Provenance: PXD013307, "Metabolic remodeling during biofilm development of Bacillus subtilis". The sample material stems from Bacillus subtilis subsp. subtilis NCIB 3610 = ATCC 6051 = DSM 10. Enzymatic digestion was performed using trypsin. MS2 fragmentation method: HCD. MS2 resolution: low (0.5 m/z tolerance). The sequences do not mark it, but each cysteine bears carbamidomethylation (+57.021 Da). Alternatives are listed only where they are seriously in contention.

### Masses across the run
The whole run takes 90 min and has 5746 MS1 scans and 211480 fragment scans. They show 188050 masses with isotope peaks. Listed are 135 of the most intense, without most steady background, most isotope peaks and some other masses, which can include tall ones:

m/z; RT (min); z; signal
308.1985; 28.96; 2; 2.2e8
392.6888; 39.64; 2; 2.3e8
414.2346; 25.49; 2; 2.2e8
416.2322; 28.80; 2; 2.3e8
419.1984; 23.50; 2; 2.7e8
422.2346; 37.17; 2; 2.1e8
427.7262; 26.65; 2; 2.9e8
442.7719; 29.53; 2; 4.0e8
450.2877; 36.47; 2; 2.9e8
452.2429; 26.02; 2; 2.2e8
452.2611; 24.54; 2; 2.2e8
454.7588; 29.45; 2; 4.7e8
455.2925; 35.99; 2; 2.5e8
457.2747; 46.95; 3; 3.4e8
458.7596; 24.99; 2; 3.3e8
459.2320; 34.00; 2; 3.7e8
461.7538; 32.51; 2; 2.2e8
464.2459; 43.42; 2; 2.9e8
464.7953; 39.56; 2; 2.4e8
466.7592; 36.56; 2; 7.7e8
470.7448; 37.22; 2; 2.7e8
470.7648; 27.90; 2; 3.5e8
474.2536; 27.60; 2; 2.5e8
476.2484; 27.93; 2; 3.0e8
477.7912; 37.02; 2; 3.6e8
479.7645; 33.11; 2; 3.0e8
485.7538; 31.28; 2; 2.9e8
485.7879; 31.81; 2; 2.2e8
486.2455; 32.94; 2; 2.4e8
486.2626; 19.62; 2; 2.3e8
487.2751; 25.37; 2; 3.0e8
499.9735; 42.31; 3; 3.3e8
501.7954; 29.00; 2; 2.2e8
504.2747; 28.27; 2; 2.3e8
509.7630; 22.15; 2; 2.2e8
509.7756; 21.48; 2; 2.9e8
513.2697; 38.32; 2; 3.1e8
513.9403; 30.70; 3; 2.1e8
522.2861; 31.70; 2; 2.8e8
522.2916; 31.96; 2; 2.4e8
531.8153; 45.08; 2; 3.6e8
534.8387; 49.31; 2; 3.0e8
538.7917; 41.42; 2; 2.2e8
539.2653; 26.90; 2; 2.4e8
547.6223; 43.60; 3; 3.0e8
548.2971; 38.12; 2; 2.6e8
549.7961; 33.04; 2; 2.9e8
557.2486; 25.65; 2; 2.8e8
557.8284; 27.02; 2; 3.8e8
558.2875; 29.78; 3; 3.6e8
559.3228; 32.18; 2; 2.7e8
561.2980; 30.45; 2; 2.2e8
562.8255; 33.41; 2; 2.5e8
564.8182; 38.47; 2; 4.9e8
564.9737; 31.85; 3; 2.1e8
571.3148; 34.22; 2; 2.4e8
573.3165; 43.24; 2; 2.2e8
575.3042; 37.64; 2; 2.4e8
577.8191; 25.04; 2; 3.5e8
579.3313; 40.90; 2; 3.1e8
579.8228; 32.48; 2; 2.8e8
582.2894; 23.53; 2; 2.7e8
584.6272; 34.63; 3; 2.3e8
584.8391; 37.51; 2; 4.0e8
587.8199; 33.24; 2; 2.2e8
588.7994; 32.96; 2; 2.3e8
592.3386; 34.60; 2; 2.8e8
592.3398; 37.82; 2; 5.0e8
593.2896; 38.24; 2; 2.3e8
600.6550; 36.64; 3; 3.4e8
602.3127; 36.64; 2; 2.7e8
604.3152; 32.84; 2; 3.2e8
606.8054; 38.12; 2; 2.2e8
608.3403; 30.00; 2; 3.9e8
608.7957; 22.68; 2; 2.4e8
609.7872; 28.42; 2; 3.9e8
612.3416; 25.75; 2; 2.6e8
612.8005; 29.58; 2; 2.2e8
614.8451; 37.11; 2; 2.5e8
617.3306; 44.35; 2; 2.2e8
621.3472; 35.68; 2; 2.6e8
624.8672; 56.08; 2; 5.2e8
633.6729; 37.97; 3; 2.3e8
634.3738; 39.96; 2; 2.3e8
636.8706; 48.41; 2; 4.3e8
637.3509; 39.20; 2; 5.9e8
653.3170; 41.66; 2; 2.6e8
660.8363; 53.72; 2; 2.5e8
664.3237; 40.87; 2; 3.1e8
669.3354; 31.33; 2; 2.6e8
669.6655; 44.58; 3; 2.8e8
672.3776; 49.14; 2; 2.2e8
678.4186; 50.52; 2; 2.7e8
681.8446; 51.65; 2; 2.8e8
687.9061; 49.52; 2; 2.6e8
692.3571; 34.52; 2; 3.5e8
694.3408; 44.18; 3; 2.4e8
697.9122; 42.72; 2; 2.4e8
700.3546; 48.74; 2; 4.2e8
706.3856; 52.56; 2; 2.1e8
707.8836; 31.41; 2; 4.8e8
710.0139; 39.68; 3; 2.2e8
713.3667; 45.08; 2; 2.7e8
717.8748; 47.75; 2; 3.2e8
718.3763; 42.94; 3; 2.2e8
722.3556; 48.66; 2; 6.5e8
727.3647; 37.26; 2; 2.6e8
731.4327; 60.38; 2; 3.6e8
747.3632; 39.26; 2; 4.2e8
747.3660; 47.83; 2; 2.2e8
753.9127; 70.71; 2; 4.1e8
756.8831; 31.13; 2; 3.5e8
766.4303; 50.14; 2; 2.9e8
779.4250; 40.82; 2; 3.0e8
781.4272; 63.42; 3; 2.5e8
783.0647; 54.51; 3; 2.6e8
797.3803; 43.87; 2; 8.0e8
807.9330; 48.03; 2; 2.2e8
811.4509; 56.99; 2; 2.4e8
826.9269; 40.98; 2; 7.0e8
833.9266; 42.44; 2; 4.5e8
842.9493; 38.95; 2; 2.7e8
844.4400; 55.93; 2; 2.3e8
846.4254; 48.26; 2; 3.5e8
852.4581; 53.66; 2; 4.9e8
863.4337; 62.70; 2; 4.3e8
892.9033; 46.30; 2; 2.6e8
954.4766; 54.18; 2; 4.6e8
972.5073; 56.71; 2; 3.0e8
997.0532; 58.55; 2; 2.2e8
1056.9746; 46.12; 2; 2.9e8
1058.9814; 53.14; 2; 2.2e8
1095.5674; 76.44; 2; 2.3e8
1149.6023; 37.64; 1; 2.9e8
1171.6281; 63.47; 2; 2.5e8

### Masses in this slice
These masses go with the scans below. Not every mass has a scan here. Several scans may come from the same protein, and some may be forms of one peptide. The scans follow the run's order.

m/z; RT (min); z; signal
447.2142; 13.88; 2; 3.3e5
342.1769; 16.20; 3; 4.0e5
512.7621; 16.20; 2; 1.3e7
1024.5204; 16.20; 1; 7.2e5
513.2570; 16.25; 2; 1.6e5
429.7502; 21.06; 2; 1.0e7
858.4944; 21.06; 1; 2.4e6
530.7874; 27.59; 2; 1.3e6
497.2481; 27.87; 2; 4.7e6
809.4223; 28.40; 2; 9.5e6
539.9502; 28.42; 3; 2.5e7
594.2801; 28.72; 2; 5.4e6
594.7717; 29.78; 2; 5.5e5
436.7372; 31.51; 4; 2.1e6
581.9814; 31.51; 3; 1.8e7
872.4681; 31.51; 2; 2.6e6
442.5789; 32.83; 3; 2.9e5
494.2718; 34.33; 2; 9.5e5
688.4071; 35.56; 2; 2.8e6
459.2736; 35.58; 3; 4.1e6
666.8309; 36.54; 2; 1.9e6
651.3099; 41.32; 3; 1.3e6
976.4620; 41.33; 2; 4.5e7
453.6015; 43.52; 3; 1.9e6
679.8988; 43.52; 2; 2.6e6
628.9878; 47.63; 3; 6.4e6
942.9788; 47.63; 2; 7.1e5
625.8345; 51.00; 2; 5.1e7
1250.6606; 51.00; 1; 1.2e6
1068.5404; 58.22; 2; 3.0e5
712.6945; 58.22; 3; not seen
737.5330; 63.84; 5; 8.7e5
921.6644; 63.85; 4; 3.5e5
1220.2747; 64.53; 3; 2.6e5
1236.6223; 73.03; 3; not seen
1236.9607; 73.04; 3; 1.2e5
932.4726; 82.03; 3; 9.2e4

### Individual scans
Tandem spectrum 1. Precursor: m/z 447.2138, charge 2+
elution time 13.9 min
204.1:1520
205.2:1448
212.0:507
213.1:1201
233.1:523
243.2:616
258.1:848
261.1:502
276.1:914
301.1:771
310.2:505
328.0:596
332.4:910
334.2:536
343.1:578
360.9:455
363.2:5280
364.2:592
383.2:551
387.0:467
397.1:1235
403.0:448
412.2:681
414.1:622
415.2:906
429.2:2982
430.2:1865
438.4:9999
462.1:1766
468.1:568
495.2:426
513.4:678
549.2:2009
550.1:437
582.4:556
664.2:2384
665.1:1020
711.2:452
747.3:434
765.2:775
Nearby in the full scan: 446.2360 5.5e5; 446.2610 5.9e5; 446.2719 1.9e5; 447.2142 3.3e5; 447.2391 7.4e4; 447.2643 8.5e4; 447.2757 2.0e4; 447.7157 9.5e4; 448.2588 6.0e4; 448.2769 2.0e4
Assignments: {"212.0": "b2-H2O+", "213.1": "b2-NH3+", "258.1": "y2-H2O+", "276.1": "y2+", "328.0": "b3-NH3+", "363.2": "y3+", "364.2": "y3+ M+1", "383.2": "y7++", "414.1": "b4-H2O+", "438.4": "precursor-H2O++", "462.1": "y4+", "549.2": "y5+", "550.1": "y5+ M+1", "664.2": "y6+", "665.1": "y6+ M+1", "765.2": "y7+"}
Best match: QTDSVSEK [confident]
From: Signal recognition particle receptor FtsY (ftsY, P51835)

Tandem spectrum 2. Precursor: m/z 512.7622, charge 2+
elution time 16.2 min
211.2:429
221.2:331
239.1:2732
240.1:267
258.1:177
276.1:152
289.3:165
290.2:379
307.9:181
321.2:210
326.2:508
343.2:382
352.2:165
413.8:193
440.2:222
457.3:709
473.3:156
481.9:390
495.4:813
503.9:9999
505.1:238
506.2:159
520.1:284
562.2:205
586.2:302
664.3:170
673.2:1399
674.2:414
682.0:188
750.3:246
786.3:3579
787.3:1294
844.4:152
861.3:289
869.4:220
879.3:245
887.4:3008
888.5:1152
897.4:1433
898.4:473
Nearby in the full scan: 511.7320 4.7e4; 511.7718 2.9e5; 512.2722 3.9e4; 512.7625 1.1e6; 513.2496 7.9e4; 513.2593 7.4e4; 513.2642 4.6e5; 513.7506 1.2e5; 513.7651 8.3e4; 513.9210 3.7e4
Assignments: {"239.1": "b2+", "326.2": "y3-NH3+", "343.2": "y3+", "352.2": "b3+", "440.2": "y4-NH3+", "457.3": "y4+", "503.9": "precursor-H2O++", "586.2": "y5+", "673.2": "y6+", "674.2": "y6+ M+1", "786.3": "y7+", "787.3": "y7+ M+1", "869.4": "y8-H2O+", "887.4": "y8+", "888.5": "y8+ M+1"}
Best match: HTLSENPAR [confident]
From: Probable NADH-dependent butanol dehydrogenase 1 (yugJ, O05239)

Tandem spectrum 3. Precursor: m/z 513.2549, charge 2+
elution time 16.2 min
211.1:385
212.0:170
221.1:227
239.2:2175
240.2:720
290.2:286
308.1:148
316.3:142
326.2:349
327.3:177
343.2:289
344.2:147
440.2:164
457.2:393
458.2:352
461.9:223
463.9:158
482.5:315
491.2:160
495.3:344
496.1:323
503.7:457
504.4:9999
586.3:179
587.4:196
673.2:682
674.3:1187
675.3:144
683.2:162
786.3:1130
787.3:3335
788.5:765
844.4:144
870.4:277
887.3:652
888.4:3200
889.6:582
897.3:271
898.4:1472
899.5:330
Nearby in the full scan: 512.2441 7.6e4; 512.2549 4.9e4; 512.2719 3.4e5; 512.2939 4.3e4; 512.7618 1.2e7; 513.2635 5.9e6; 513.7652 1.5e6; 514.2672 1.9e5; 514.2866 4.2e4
Assignments: {"211.1": "a2+", "221.1": "b2-H2O+", "239.2": "b2+", "326.2": "y3-NH3+", "343.2": "y3+", "504.4": "precursor-H2O++", "674.3": "y6+", "675.3": "y6+ M+1", "683.2": "b6+", "787.3": "y7+", "788.5": "y7+ M+1", "870.4": "y8-H2O+", "888.4": "y8+", "889.6": "y8+ M+1"}
Best match: HTLSEN[Deamidated]PAR [likely]
From: Probable NADH-dependent butanol dehydrogenase 1 (yugJ, O05239), if the peptide is right

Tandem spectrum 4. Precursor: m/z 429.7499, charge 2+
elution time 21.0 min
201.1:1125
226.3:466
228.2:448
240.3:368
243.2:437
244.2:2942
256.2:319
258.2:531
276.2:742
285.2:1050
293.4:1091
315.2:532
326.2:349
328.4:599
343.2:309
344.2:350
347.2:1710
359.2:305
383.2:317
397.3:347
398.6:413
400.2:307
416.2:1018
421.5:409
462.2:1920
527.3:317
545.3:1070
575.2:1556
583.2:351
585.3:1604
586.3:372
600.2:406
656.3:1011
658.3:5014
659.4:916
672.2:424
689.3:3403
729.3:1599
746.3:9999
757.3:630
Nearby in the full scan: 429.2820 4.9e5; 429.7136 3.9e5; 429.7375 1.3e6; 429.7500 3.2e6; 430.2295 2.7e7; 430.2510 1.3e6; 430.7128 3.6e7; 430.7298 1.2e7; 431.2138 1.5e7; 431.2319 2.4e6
Assignments: {"201.1": "b2+", "244.2": "y2+", "315.2": "y3+", "416.2": "y4+", "545.3": "y5+", "658.3": "y6+", "659.4": "y6+ M+1"}
Best match: TVIETAPK [confident]
From: Probable NADH-dependent butanol dehydrogenase 1 (yugJ, O05239) (or a close relative)

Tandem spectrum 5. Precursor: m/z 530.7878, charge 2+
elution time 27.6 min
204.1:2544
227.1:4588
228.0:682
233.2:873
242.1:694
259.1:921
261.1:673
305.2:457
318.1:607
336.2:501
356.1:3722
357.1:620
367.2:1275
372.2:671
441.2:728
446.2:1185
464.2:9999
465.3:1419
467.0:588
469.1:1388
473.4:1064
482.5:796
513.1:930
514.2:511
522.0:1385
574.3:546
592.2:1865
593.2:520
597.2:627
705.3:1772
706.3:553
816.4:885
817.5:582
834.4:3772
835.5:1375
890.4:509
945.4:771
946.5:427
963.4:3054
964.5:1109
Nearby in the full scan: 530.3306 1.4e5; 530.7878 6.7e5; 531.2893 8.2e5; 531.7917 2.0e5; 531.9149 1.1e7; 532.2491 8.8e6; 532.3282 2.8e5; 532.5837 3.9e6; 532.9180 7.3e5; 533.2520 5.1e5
Assignments: {"204.1": "y2+", "227.1": "b2+", "356.1": "b3+", "357.1": "b3+ M+1", "367.2": "y3+", "441.2": "a4+", "446.2": "y4-H2O+", "464.2": "y4+", "465.3": "y4+ M+1", "469.1": "b4+", "473.4": "y8-H2O++", "522.0": "precursor-H2O++", "574.3": "y5-H2O+", "592.2": "y5+", "593.2": "y5+ M+1", "597.2": "b5+", "705.3": "y6+", "706.3": "y6+ M+1", "816.4": "y7-H2O+", "834.4": "y7+", "835.5": "y7+ M+1", "945.4": "y8-H2O+", "946.5": "y8-H2O+ M+1", "963.4": "y8+", "964.5": "y8+ M+1"}
Best match: PEELKPYGK [confident]
From: Probable NADH-dependent butanol dehydrogenase 1 (yugJ, O05239)

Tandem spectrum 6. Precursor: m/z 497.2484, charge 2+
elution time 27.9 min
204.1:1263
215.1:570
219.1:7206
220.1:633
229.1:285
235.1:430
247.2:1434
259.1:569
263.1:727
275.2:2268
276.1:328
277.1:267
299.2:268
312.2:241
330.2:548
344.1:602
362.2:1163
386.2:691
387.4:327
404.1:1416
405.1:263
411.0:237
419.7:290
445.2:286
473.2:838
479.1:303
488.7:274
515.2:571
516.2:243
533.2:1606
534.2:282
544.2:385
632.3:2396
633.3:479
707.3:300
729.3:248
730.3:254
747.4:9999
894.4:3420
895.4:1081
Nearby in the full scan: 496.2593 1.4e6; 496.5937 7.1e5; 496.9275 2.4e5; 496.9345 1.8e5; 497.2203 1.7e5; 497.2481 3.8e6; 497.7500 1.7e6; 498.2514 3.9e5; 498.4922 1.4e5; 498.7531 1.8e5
Assignments: {"204.1": "y2+", "219.1": "a2+", "229.1": "b2-H2O+", "247.2": "b2+", "275.2": "y3+", "344.1": "b3-H2O+", "362.2": "b3+", "386.2": "y4-H2O+", "404.1": "y4+", "405.1": "y4+ M+1", "515.2": "y5-H2O+", "533.2": "y5+", "534.2": "y5+ M+1", "632.3": "y6+", "633.3": "y6+ M+1", "729.3": "y7-H2O+", "730.3": "y7-NH3+", "747.4": "y7+", "894.4": "y8+", "895.4": "y8+ M+1"}
Best match: VFDVEEAGK [confident]
From: Probable NADH-dependent butanol dehydrogenase 1 (yugJ, O05239)

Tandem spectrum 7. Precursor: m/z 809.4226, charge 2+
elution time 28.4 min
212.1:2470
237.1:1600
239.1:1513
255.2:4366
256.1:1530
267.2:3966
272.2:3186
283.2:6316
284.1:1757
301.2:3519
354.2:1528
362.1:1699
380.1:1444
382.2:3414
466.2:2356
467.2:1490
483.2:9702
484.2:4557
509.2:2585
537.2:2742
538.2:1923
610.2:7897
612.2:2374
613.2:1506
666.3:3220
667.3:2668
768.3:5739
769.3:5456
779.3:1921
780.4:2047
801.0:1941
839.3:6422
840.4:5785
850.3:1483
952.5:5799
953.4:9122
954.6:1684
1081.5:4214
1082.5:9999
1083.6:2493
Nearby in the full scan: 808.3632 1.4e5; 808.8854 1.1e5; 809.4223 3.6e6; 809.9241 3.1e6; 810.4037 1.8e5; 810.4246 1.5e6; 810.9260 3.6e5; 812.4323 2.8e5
Assignments: {"272.2": "y2+", "283.2": "b4-H2O+", "301.2": "b4+", "382.2": "b5-H2O+", "466.2": "y4-NH3+", "483.2": "y4+", "509.2": "a6+", "537.2": "b6+", "610.2": "y11++", "612.2": "y5+", "666.3": "b7+", "768.3": "y7+", "779.3": "b8+", "839.3": "y8+", "850.3": "b9+", "952.5": "y9+", "1081.5": "y10+"}
Best match: AGATVHELAGVEPNPR [confident]
From: Probable NADH-dependent butanol dehydrogenase 1 (yugJ, O05239)

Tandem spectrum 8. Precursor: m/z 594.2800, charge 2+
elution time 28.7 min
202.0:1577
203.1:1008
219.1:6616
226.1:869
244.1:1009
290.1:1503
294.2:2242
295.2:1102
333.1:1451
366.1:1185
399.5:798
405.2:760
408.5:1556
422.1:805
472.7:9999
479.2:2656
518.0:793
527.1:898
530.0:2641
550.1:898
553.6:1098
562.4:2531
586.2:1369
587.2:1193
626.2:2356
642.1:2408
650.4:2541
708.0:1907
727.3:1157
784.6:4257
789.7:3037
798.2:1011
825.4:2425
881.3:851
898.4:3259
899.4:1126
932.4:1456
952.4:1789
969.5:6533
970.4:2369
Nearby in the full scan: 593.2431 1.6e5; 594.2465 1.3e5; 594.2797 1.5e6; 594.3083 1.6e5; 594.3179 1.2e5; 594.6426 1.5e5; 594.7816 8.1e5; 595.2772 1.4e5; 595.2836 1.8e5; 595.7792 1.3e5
Assignments: {"219.1": "b2+", "290.1": "b3+", "294.2": "y2+", "405.2": "y3-NH3+", "422.1": "y3+", "479.2": "y4+", "562.4": "b6+", "626.2": "y5+", "727.3": "y6+", "784.6": "y7+", "898.4": "y8+", "899.4": "y8+ M+1", "952.4": "y9-NH3+", "969.5": "y9+", "970.4": "y9+ M+1"}
Best match: AM[Oxidation]ANGTFGQFK [confident]
From: Probable NADH-dependent butanol dehydrogenase 1 (yugJ, O05239)

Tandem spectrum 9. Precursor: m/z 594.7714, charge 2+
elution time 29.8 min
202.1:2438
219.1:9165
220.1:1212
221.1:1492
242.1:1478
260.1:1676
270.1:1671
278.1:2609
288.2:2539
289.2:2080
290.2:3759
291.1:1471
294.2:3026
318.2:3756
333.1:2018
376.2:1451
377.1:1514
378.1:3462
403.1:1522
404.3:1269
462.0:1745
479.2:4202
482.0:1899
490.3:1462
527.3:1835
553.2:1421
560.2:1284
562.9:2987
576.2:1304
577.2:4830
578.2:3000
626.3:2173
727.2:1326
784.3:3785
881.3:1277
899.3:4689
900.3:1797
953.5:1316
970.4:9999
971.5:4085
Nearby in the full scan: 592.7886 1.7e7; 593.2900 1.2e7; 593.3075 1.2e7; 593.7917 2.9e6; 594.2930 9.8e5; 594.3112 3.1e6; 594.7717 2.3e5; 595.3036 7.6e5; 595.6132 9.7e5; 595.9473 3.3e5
Compared with scan 8, this peptide measures about 0.98 Da heavier. Shared peaks include scan 8's b2+, b3+, y2+, y4+, y5+, y6+ and y7+.
Assignments: {"219.1": "b2+", "290.2": "b3+", "294.2": "y2+", "377.1": "a4+", "462.0": "b5+", "479.2": "y4+", "626.3": "y5+", "727.2": "y6+", "784.3": "y7+", "881.3": "y8-H2O+", "899.3": "y8+", "900.3": "y8+ M+1", "953.5": "y9-NH3+", "970.4": "y9+", "971.5": "y9+ M+1"}
Best match: AM[Oxidation]AN[Deamidated]GTFGQFK [confident]
From: Probable NADH-dependent butanol dehydrogenase 1 (yugJ, O05239)

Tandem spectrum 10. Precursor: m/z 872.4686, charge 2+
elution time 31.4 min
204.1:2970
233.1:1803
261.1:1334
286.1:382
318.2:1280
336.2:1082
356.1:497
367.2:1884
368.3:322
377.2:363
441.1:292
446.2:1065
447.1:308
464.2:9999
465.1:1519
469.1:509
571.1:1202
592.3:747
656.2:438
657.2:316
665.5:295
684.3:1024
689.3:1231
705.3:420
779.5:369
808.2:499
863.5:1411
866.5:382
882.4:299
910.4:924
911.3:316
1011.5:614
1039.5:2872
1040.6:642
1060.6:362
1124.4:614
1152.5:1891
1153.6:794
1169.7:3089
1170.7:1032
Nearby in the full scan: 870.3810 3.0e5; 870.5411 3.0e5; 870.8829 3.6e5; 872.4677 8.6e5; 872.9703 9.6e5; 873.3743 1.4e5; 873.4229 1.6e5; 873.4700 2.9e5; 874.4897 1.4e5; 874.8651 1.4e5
Relative to scan 5, the neutral mass is about 683.36 Da heavier. The peaks in common include scan 5's y2+, y3+, y4+, y5+ and y6+. Moved by the same mass: that scan's b2+ to 910.4 (b8+ here), b3+ to 1039.5 (b9+ here), b4+ to 1152.5 (b10+ here).
Assignments: {"204.1": "y2+", "286.1": "b3+", "367.2": "y3+", "368.3": "y3+ M+1", "446.2": "y4-H2O+", "464.2": "y4+", "465.1": "y4+ M+1", "571.1": "b5+", "592.3": "y5+", "665.5": "y11++", "684.3": "b6+", "689.3": "b12++", "705.3": "y6+", "779.5": "y13++", "863.5": "precursor-H2O++", "882.4": "a8+", "910.4": "b8+", "911.3": "b8+ M+1", "1011.5": "a9+", "1039.5": "b9+", "1040.6": "b9+ M+1", "1060.6": "y9+", "1152.5": "b10+", "1153.6": "b10+ M+1"}
Best match: GEVERLPEELKPYGK [confident]
From: Probable NADH-dependent butanol dehydrogenase 1 (yugJ, O05239)

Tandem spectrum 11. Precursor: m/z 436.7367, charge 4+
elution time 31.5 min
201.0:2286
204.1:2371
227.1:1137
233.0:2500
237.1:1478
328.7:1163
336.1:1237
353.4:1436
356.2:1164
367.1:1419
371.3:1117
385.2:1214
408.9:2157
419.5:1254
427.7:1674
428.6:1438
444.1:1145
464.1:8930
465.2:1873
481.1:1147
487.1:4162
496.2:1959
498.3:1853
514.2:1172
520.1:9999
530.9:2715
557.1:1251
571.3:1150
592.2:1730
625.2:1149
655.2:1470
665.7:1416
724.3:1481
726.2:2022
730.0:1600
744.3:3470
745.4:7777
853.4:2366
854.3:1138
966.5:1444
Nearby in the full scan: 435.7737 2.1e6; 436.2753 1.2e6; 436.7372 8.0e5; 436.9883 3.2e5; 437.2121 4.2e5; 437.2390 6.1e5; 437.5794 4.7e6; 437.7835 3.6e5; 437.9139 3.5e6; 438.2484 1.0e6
The same neutral mass as scan 10, in a different charge state and at about the same time. The peaks in common include scan 10's b5+, y2+, y3+, y4+, y5+ and y11++.
Assignments: {"204.1": "y2+", "353.4": "y6++", "367.1": "y3+", "427.7": "b11+++", "444.1": "y11+++", "464.1": "y4+", "465.2": "y4+ M+1", "487.1": "y12+++", "520.1": "b9++ or y13+++", "530.9": "y9++", "571.3": "b5+", "592.2": "y5+", "665.7": "y11++", "730.0": "y12++"}
Best match: GEVERLPEELKPYGK [confident]
From: Probable NADH-dependent butanol dehydrogenase 1 (yugJ, O05239)

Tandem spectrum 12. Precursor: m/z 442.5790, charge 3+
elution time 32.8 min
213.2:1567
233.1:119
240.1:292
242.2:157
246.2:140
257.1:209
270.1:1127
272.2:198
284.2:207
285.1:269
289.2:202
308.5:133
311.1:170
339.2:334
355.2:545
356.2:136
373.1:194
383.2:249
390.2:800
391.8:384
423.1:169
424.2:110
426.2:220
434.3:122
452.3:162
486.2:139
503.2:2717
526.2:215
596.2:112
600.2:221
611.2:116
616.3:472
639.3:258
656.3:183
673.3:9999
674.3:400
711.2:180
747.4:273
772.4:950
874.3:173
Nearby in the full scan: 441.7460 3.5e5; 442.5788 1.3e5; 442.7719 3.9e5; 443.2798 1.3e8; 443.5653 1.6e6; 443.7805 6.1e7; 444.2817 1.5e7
Assignments: {"240.1": "b3+", "289.2": "y3+", "339.2": "b4+", "426.2": "y4+"}
Best match: PAAVIYDAVHAAK [probable]
From: Signal recognition particle receptor FtsY (ftsY, P51835)

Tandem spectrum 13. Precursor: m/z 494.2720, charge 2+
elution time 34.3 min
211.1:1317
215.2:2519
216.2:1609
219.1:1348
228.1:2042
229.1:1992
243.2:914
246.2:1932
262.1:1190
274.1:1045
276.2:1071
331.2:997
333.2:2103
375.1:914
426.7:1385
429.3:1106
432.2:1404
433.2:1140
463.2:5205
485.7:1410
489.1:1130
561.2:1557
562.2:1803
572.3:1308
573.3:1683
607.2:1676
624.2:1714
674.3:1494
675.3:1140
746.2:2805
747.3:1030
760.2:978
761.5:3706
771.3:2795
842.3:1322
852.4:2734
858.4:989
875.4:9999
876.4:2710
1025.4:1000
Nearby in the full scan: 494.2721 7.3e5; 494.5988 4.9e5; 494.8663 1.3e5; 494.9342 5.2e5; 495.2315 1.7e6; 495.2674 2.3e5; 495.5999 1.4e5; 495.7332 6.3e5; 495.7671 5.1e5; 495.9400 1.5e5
Assignments: {"215.2": "a2+", "243.2": "b2+", "262.1": "y2+", "375.1": "y3+", "432.2": "y4+", "561.2": "y5+", "674.3": "y6+", "858.4": "y8+"}
Best match: EIALEGIDK [probable]
From: Probable NADH-dependent butanol dehydrogenase 1 (yugJ, O05239) (or a close relative)

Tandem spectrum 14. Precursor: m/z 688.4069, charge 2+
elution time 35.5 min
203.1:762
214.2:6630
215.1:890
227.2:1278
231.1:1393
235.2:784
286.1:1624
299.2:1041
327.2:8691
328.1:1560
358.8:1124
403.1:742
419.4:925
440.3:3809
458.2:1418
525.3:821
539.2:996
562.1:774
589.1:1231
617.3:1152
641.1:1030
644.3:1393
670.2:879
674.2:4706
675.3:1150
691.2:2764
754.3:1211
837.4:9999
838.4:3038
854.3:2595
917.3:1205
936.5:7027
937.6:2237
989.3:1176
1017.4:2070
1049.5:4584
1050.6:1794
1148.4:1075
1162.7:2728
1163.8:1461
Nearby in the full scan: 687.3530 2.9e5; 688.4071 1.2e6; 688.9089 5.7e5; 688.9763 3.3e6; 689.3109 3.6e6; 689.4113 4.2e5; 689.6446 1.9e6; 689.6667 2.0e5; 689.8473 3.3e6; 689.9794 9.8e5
Assignments: {"214.2": "b2+", "286.1": "y2-NH3+", "299.2": "a3+", "327.2": "b3+", "419.4": "y8++", "440.3": "b4+", "525.3": "y10++", "539.2": "b5+", "617.3": "y6+", "674.2": "y7+", "675.3": "y7+ M+1", "837.4": "y8+", "838.4": "y8+ M+1", "936.5": "y9+", "937.6": "y9+ M+1", "1049.5": "y10+", "1050.6": "y10+ M+1", "1162.7": "y11+", "1163.8": "y11+ M+1"}
Best match: NVLLVYGGGSIKR [confident]
From: Probable NADH-dependent butanol dehydrogenase 1 (yugJ, O05239) (or a close relative)

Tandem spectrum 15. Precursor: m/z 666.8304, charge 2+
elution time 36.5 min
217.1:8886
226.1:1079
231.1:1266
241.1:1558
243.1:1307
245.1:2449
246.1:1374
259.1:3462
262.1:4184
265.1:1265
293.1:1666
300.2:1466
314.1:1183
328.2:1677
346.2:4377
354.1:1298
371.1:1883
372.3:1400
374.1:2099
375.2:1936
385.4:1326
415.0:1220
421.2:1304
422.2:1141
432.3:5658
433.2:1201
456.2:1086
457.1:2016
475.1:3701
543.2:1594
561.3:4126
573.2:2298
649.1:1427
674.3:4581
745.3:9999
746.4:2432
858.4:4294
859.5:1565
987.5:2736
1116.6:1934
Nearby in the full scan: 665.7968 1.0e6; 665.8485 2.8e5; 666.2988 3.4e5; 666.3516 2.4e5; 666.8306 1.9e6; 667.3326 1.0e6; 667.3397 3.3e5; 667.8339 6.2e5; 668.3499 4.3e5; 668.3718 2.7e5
Compared with scan 13, this peptide measures about 345.12 Da heavier. The peaks in common include scan 13's y2+, y3+, y4+, y5+, y6+ and y8+.
Assignments: {"217.1": "b2+", "245.1": "y2-NH3+", "262.1": "y2+", "328.2": "b3-H2O+", "346.2": "b3+", "375.2": "y3+", "432.3": "y4+", "433.2": "y4+ M+1", "457.1": "b4-H2O+", "475.1": "b4+", "543.2": "y5-H2O+", "561.3": "y5+", "674.3": "y6+", "745.3": "y7+", "746.4": "y7+ M+1", "858.4": "y8+", "859.5": "y8+ M+1", "987.5": "y9+", "1116.6": "y10+"}
Best match: TDEEIALEGIDK [confident]
From: Probable NADH-dependent butanol dehydrogenase 1 (yugJ, O05239)

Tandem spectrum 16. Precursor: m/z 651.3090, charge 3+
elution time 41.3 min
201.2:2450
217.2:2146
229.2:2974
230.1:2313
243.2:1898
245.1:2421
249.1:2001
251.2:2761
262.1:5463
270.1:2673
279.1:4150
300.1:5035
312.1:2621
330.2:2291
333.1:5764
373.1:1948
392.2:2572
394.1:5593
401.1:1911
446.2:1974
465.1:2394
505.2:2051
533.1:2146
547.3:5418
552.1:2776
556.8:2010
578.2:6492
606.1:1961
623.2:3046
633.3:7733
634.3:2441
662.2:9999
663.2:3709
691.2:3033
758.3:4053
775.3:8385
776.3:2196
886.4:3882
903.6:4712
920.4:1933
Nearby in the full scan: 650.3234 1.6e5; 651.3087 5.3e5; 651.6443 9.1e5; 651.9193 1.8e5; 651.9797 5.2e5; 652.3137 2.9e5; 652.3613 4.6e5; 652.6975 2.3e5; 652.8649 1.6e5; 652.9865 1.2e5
Assignments: {"245.1": "y2-NH3+", "262.1": "y2+", "300.1": "b3+", "333.1": "y3+", "446.2": "y4+", "547.3": "y5+", "578.2": "b5+", "662.2": "y6+", "663.2": "y6+ M+1", "691.2": "b6+", "775.3": "y7+", "776.3": "y7+ M+1", "903.6": "b16++", "920.4": "b8+"}
Best match: LADYDINDEQLDTIADK [confident]
From: Probable NADH-dependent butanol dehydrogenase 1 (yugJ, O05239)

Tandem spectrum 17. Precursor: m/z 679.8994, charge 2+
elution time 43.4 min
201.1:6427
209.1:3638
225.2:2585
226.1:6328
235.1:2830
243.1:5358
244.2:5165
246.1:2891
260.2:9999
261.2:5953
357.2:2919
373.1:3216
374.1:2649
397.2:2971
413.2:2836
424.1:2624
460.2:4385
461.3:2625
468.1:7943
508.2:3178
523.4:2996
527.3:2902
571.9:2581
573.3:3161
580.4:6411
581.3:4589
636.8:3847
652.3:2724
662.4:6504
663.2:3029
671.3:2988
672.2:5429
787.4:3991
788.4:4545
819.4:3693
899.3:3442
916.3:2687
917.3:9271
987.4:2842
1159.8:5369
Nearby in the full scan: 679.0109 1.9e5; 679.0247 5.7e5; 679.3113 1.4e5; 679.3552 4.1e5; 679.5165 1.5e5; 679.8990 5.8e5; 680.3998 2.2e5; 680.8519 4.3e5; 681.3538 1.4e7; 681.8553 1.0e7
Assignments: {"201.1": "b2+", "260.2": "y2+", "373.1": "y3+", "460.2": "y4+", "573.3": "y5+", "672.2": "y6+", "787.4": "y7+", "899.3": "b8+", "916.3": "y8+"}
Best match: SLNKEDVLSILK [confident]
From: Probable NADH-dependent butanol dehydrogenase 1 (yugJ, O05239)

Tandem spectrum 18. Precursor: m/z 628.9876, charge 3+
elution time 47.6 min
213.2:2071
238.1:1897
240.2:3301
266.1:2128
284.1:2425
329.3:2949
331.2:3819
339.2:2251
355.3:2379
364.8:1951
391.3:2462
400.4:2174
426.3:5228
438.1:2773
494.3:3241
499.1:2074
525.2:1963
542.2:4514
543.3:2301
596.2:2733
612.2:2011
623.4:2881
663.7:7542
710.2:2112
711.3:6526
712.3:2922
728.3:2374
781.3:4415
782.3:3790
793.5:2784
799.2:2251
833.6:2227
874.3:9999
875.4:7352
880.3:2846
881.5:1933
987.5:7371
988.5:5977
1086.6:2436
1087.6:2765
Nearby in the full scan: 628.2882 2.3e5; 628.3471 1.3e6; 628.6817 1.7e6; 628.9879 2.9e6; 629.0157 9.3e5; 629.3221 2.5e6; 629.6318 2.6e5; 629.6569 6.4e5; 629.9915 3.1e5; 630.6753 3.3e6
Assignments: {"284.1": "b3-NH3+", "329.3": "b7++", "364.8": "b8++", "391.3": "b9-H2O++", "400.4": "b9++", "426.3": "y4+", "494.3": "y9++", "525.2": "y5+", "542.2": "b6-H2O+", "596.2": "y6+", "663.7": "y13++", "710.2": "b8-H2O+", "711.3": "y7+", "712.3": "y7+ M+1", "728.3": "b8+", "781.3": "b9-H2O+", "799.2": "b9+ or b16++", "874.3": "y8+", "880.3": "b10-H2O+", "881.5": "b10-H2O+ M+1", "987.5": "y9+", "1086.6": "y10+"}
Best match: QTAGSDPAAVIYDAVHAAK [confident]
From: Signal recognition particle receptor FtsY (ftsY, P51835)

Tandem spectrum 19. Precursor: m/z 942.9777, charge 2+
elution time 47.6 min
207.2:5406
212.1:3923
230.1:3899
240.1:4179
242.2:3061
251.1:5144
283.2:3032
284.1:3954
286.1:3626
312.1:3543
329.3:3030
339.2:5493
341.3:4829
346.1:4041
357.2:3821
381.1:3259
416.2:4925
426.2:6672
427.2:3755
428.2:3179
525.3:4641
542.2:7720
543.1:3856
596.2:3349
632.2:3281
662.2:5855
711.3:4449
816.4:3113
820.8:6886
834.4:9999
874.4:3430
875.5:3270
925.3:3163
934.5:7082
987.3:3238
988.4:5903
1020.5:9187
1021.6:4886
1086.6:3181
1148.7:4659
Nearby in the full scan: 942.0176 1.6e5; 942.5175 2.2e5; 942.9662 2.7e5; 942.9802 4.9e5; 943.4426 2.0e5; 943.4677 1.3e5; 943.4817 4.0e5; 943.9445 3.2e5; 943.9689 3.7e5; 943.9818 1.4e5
Same neutral mass as scan 18, in a different charge state and at about the same time. The peaks in common include scan 18's y4+, y5+, y6+, y7+, y8+, y9+ and y10+.
Assignments: {"212.1": "b2-H2O+", "230.1": "b2+", "284.1": "b3-NH3+", "426.2": "y4+", "525.3": "y5+", "542.2": "b6-H2O+", "596.2": "y6+", "711.3": "y7+", "874.4": "y8+", "987.3": "y9+", "1086.6": "y10+"}
Best match: QTAGSDPAAVIYDAVHAAK [confident]
From: Signal recognition particle receptor FtsY (ftsY, P51835)

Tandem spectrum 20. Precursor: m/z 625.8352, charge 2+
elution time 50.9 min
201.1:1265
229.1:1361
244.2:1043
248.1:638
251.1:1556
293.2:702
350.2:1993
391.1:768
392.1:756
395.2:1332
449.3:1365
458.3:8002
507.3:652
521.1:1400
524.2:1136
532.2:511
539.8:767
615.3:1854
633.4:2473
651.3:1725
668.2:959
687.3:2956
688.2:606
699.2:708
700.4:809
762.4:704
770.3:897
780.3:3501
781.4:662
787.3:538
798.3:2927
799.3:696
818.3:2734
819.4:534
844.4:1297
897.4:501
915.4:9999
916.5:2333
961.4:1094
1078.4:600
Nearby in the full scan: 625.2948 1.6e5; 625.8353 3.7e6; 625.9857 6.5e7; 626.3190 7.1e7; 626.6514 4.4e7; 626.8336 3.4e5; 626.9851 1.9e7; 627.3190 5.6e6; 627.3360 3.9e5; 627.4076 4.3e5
Assignments: {"244.2": "y2+", "391.1": "y3+", "700.4": "y6+", "770.3": "y7-NH3+", "787.3": "y7+", "844.4": "y8+"}
Best match: YGWGSPLVFPK [probable]
From: Probable NADH-dependent butanol dehydrogenase 1 (yugJ, O05239)

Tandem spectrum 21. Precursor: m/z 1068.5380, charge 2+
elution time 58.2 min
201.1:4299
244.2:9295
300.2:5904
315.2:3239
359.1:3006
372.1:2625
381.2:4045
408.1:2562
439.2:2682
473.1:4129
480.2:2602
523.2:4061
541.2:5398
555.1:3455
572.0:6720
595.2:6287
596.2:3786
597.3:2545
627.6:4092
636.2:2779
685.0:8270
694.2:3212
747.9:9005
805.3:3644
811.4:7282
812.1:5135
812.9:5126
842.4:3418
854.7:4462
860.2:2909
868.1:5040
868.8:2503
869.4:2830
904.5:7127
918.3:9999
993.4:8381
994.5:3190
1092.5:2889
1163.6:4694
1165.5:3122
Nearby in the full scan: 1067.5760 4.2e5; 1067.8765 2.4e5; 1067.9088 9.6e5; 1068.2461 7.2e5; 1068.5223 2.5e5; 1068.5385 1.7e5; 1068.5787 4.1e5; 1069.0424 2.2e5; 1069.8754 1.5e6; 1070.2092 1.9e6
Assignments: {"372.1": "b3+", "408.1": "y3+", "523.2": "y4+", "636.2": "y5+", "842.4": "b7-H2O+", "860.2": "b7+", "993.4": "y10+", "994.5": "y10+ M+1", "1092.5": "y11+", "1163.6": "y12+"}
Best match: EQNIDFLLAVGGGSVIDCTK [probable]
From: Probable NADH-dependent butanol dehydrogenase 1 (yugJ, O05239)

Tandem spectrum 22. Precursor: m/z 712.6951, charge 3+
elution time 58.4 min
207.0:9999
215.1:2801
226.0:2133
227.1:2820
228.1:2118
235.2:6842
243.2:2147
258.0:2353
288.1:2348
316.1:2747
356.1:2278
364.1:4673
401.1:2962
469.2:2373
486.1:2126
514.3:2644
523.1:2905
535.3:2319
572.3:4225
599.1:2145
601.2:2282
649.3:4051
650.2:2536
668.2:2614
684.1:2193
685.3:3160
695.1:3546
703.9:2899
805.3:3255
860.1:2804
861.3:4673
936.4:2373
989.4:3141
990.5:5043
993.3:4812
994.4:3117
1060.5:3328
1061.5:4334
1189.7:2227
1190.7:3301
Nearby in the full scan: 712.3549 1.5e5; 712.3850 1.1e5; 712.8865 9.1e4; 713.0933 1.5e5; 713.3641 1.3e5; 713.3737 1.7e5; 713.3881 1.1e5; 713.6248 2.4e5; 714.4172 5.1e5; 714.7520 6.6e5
The same neutral mass as scan 21, in a different charge state and at about the same time. Shared peaks include scan 21's b7+, y4+ and y10+.
Assignments: {"243.2": "b4++", "258.0": "b2+", "523.1": "y4+", "572.3": "b10++", "601.2": "b11++", "695.1": "y14++", "860.1": "b7+", "936.4": "y9+", "993.3": "y10+", "994.4": "y10+ M+1"}
Best match: EQNIDFLLAVGGGSVIDCTK [probable]
From: Probable NADH-dependent butanol dehydrogenase 1 (yugJ, O05239)

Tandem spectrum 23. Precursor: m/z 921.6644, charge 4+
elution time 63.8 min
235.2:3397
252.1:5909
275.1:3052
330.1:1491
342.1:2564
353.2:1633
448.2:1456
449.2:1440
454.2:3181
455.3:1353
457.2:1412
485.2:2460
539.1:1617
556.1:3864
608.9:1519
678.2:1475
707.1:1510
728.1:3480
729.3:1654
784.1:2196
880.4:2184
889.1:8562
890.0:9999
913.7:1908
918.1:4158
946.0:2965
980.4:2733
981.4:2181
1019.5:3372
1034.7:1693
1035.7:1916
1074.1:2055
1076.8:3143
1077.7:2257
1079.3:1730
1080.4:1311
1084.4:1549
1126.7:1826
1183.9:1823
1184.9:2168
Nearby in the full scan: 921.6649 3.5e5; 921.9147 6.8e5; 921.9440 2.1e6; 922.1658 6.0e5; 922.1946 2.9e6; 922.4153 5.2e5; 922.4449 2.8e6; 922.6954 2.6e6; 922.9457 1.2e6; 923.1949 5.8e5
Assignments: {"235.2": "b2-NH3+", "252.1": "b2+", "353.2": "b3+", "448.2": "b4-H2O+", "608.9": "y10++", "678.2": "y5+", "980.4": "y8+", "981.4": "y8+ M+1", "1019.5": "y25+++", "1034.7": "y16++", "1079.3": "y9+", "1080.4": "y9+ M+1"}
Best match: NHTIYGMVDMMSHVFEQYFHHVSNTPYQDR [probable]
From: Probable NADH-dependent butanol dehydrogenase 1 (yugJ, O05239)

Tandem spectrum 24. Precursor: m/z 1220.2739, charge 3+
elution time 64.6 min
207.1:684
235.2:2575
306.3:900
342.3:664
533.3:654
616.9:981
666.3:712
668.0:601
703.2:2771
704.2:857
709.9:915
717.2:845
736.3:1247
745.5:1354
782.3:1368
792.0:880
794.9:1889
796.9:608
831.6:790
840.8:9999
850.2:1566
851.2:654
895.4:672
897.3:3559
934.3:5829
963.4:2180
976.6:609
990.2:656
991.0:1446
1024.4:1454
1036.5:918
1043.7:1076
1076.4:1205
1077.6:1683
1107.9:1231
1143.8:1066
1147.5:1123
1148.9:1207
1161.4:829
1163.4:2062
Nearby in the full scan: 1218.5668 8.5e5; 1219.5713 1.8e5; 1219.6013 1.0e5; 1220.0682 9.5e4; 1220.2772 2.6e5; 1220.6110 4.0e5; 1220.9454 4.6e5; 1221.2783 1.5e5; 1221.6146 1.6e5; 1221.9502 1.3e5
Assignments: {"306.3": "y2+", "616.9": "b11++", "666.3": "b12++", "668.0": "b6+", "703.2": "y5+", "704.2": "y5+ M+1", "709.9": "b13++", "745.5": "b14++", "782.3": "b7+", "792.0": "y14++", "794.9": "b15++", "840.8": "y15++", "850.2": "y6+", "851.2": "y6+ M+1", "895.4": "b8+", "897.3": "y16++", "934.3": "b17++", "963.4": "y7+", "990.2": "b18++", "1024.4": "b9+", "1036.5": "y18++", "1043.7": "y28+++", "1076.4": "y8+", "1107.9": "b20++", "1147.5": "y9+", "1161.4": "b10+"}
Best match: GDWATHNIEHAVSAVYDIPHAGGLAILFPNWMR [confident]
From: Probable NADH-dependent butanol dehydrogenase 1 (yugJ, O05239)

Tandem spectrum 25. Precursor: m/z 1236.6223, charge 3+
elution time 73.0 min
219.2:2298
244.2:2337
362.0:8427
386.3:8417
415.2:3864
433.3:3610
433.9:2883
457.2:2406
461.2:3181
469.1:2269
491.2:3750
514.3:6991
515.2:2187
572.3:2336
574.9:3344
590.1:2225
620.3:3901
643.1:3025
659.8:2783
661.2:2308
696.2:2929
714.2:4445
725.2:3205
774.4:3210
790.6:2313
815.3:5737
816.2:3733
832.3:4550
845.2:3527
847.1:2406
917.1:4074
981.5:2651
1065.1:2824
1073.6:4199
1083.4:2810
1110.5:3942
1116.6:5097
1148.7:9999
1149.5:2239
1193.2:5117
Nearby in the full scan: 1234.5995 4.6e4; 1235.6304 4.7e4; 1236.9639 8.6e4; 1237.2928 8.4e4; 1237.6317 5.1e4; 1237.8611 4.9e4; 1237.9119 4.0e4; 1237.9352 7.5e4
Assignments: {"219.2": "a2+", "386.3": "y3+", "457.2": "y4+", "461.2": "b4+", "514.3": "y5+", "515.2": "y5+ M+1", "572.3": "b5-H2O+", "574.9": "y10++", "590.1": "b5+", "661.2": "b12++", "714.2": "y7+", "725.2": "b13++", "774.4": "y14++", "790.6": "b7+", "815.3": "y8+", "816.2": "y8+ M+1", "847.1": "b8+", "917.1": "y17++", "981.5": "y18++", "1073.6": "y20++", "1083.4": "y30+++", "1116.6": "y31+++", "1148.7": "y10+", "1149.5": "y10+ M+1"}
Best match: VFDVEEAGKTDEEIALEGIDKLSAFWTSLGAPNR [confident]
From: Probable NADH-dependent butanol dehydrogenase 1 (yugJ, O05239)

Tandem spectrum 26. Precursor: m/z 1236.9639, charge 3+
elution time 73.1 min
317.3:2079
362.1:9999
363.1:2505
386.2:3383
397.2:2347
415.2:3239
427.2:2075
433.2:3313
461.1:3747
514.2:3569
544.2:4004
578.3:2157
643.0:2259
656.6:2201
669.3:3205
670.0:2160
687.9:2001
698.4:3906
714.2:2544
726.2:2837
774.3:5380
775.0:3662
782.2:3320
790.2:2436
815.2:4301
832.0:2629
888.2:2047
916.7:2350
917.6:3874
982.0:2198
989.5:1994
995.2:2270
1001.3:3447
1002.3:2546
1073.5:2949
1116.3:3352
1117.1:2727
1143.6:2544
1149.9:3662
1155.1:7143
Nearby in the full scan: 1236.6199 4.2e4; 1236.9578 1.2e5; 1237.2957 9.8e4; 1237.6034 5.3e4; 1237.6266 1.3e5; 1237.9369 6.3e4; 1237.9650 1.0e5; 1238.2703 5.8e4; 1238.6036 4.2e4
Assignments: {"362.1": "b3+", "363.1": "b3+ M+1", "386.2": "y3+", "461.1": "b4+", "514.2": "y5+", "714.2": "y7+", "774.3": "y14++", "782.2": "b14++", "790.2": "b7+", "815.2": "y8+", "832.0": "y15++", "916.7": "y17++", "982.0": "y18++", "1001.3": "y9+", "1002.3": "y9+ M+1", "1073.5": "y20++", "1116.3": "y31+++"}
Best match: VFDVEEAGKTDEEIALEGIDKLSAFWTSLGAPNR picked at isotope +1 [probable]
From: Probable NADH-dependent butanol dehydrogenase 1 (yugJ, O05239)

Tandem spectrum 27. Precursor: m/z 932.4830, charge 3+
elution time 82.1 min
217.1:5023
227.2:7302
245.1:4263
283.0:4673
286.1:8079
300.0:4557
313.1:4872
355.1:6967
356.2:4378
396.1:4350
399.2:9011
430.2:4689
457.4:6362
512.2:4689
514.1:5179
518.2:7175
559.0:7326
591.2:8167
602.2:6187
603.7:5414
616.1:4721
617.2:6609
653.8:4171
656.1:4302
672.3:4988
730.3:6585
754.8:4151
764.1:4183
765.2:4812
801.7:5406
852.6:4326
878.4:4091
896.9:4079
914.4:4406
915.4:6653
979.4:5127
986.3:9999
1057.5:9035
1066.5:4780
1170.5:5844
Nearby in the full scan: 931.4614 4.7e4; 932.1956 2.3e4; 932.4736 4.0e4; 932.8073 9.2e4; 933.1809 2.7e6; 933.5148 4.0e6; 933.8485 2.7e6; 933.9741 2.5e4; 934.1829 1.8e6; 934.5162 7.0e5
Assignments: no ion series assigned
Best match: unknown

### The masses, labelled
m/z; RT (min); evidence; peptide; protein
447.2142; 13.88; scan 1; QTDSVSEK; ftsY
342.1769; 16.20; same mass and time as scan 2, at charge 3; HTLSENPAR; yugJ
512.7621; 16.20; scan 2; HTLSENPAR; yugJ
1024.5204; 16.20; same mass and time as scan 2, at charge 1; HTLSENPAR; yugJ
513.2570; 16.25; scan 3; HTLSEN[Deamidated]PAR (uncertain); yugJ, if the peptide is right
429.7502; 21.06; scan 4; TVIETAPK; yugJ (or a close relative)
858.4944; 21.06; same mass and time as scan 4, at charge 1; TVIETAPK; yugJ (or a close relative)
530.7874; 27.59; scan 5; PEELKPYGK; yugJ
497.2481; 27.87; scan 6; VFDVEEAGK; yugJ
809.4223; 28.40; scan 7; AGATVHELAGVEPNPR; yugJ
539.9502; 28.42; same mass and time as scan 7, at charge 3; AGATVHELAGVEPNPR; yugJ
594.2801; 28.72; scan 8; AM[Oxidation]ANGTFGQFK; yugJ
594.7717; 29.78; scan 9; AM[Oxidation]AN[Deamidated]GTFGQFK; yugJ
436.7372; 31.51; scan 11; GEVERLPEELKPYGK; yugJ
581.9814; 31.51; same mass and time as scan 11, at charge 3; GEVERLPEELKPYGK; yugJ
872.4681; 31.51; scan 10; GEVERLPEELKPYGK; yugJ
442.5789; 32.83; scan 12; PAAVIYDAVHAAK; ftsY
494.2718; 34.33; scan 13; EIALEGIDK; yugJ (or a close relative)
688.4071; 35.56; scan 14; NVLLVYGGGSIKR; yugJ (or a close relative)
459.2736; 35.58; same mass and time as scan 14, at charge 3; NVLLVYGGGSIKR; yugJ (or a close relative)
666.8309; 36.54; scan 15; TDEEIALEGIDK; yugJ
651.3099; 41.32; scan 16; LADYDINDEQLDTIADK; yugJ
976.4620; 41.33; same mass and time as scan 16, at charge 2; LADYDINDEQLDTIADK; yugJ
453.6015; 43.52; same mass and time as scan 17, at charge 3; SLNKEDVLSILK; yugJ
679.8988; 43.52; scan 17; SLNKEDVLSILK; yugJ
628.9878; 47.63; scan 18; QTAGSDPAAVIYDAVHAAK; ftsY
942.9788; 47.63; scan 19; QTAGSDPAAVIYDAVHAAK; ftsY
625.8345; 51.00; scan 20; YGWGSPLVFPK; yugJ
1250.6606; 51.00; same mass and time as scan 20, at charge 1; YGWGSPLVFPK; yugJ
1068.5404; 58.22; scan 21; EQNIDFLLAVGGGSVIDCTK; yugJ
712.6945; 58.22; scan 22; EQNIDFLLAVGGGSVIDCTK; yugJ
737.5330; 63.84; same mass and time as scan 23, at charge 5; NHTIYGMVDMMSHVFEQYFHHVSNTPYQDR; yugJ
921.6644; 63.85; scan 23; NHTIYGMVDMMSHVFEQYFHHVSNTPYQDR; yugJ
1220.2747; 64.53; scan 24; GDWATHNIEHAVSAVYDIPHAGGLAILFPNWMR; yugJ
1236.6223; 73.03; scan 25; VFDVEEAGKTDEEIALEGIDKLSAFWTSLGAPNR; yugJ
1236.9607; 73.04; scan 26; VFDVEEAGKTDEEIALEGIDKLSAFWTSLGAPNR picked at isotope +1; yugJ
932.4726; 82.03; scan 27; unassigned; -

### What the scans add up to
- Scans 1, 12, 18 and 19: 3 peptides of Signal recognition particle receptor FtsY (ftsY, P51835). These scans cover residues 14-21 and 181-199 of its 329 residues.
- Scans 2, 4, 5, 6, 7, 8, 9, 10, 11, 13, 14, 15, 16, 17, 20, 21, 22, 23, 24, 25 and 26: 17 peptides of Probable NADH-dependent butanol dehydrogenase 1 (yugJ, O05239). These scans cover residues 17-44, 58-73, 86-105, 161-171, 186-215, 223-230, 262-303 and 311-384 of its 387 residues. 3 of the peptides could also come from a close relative. Scan 3 may belong here too.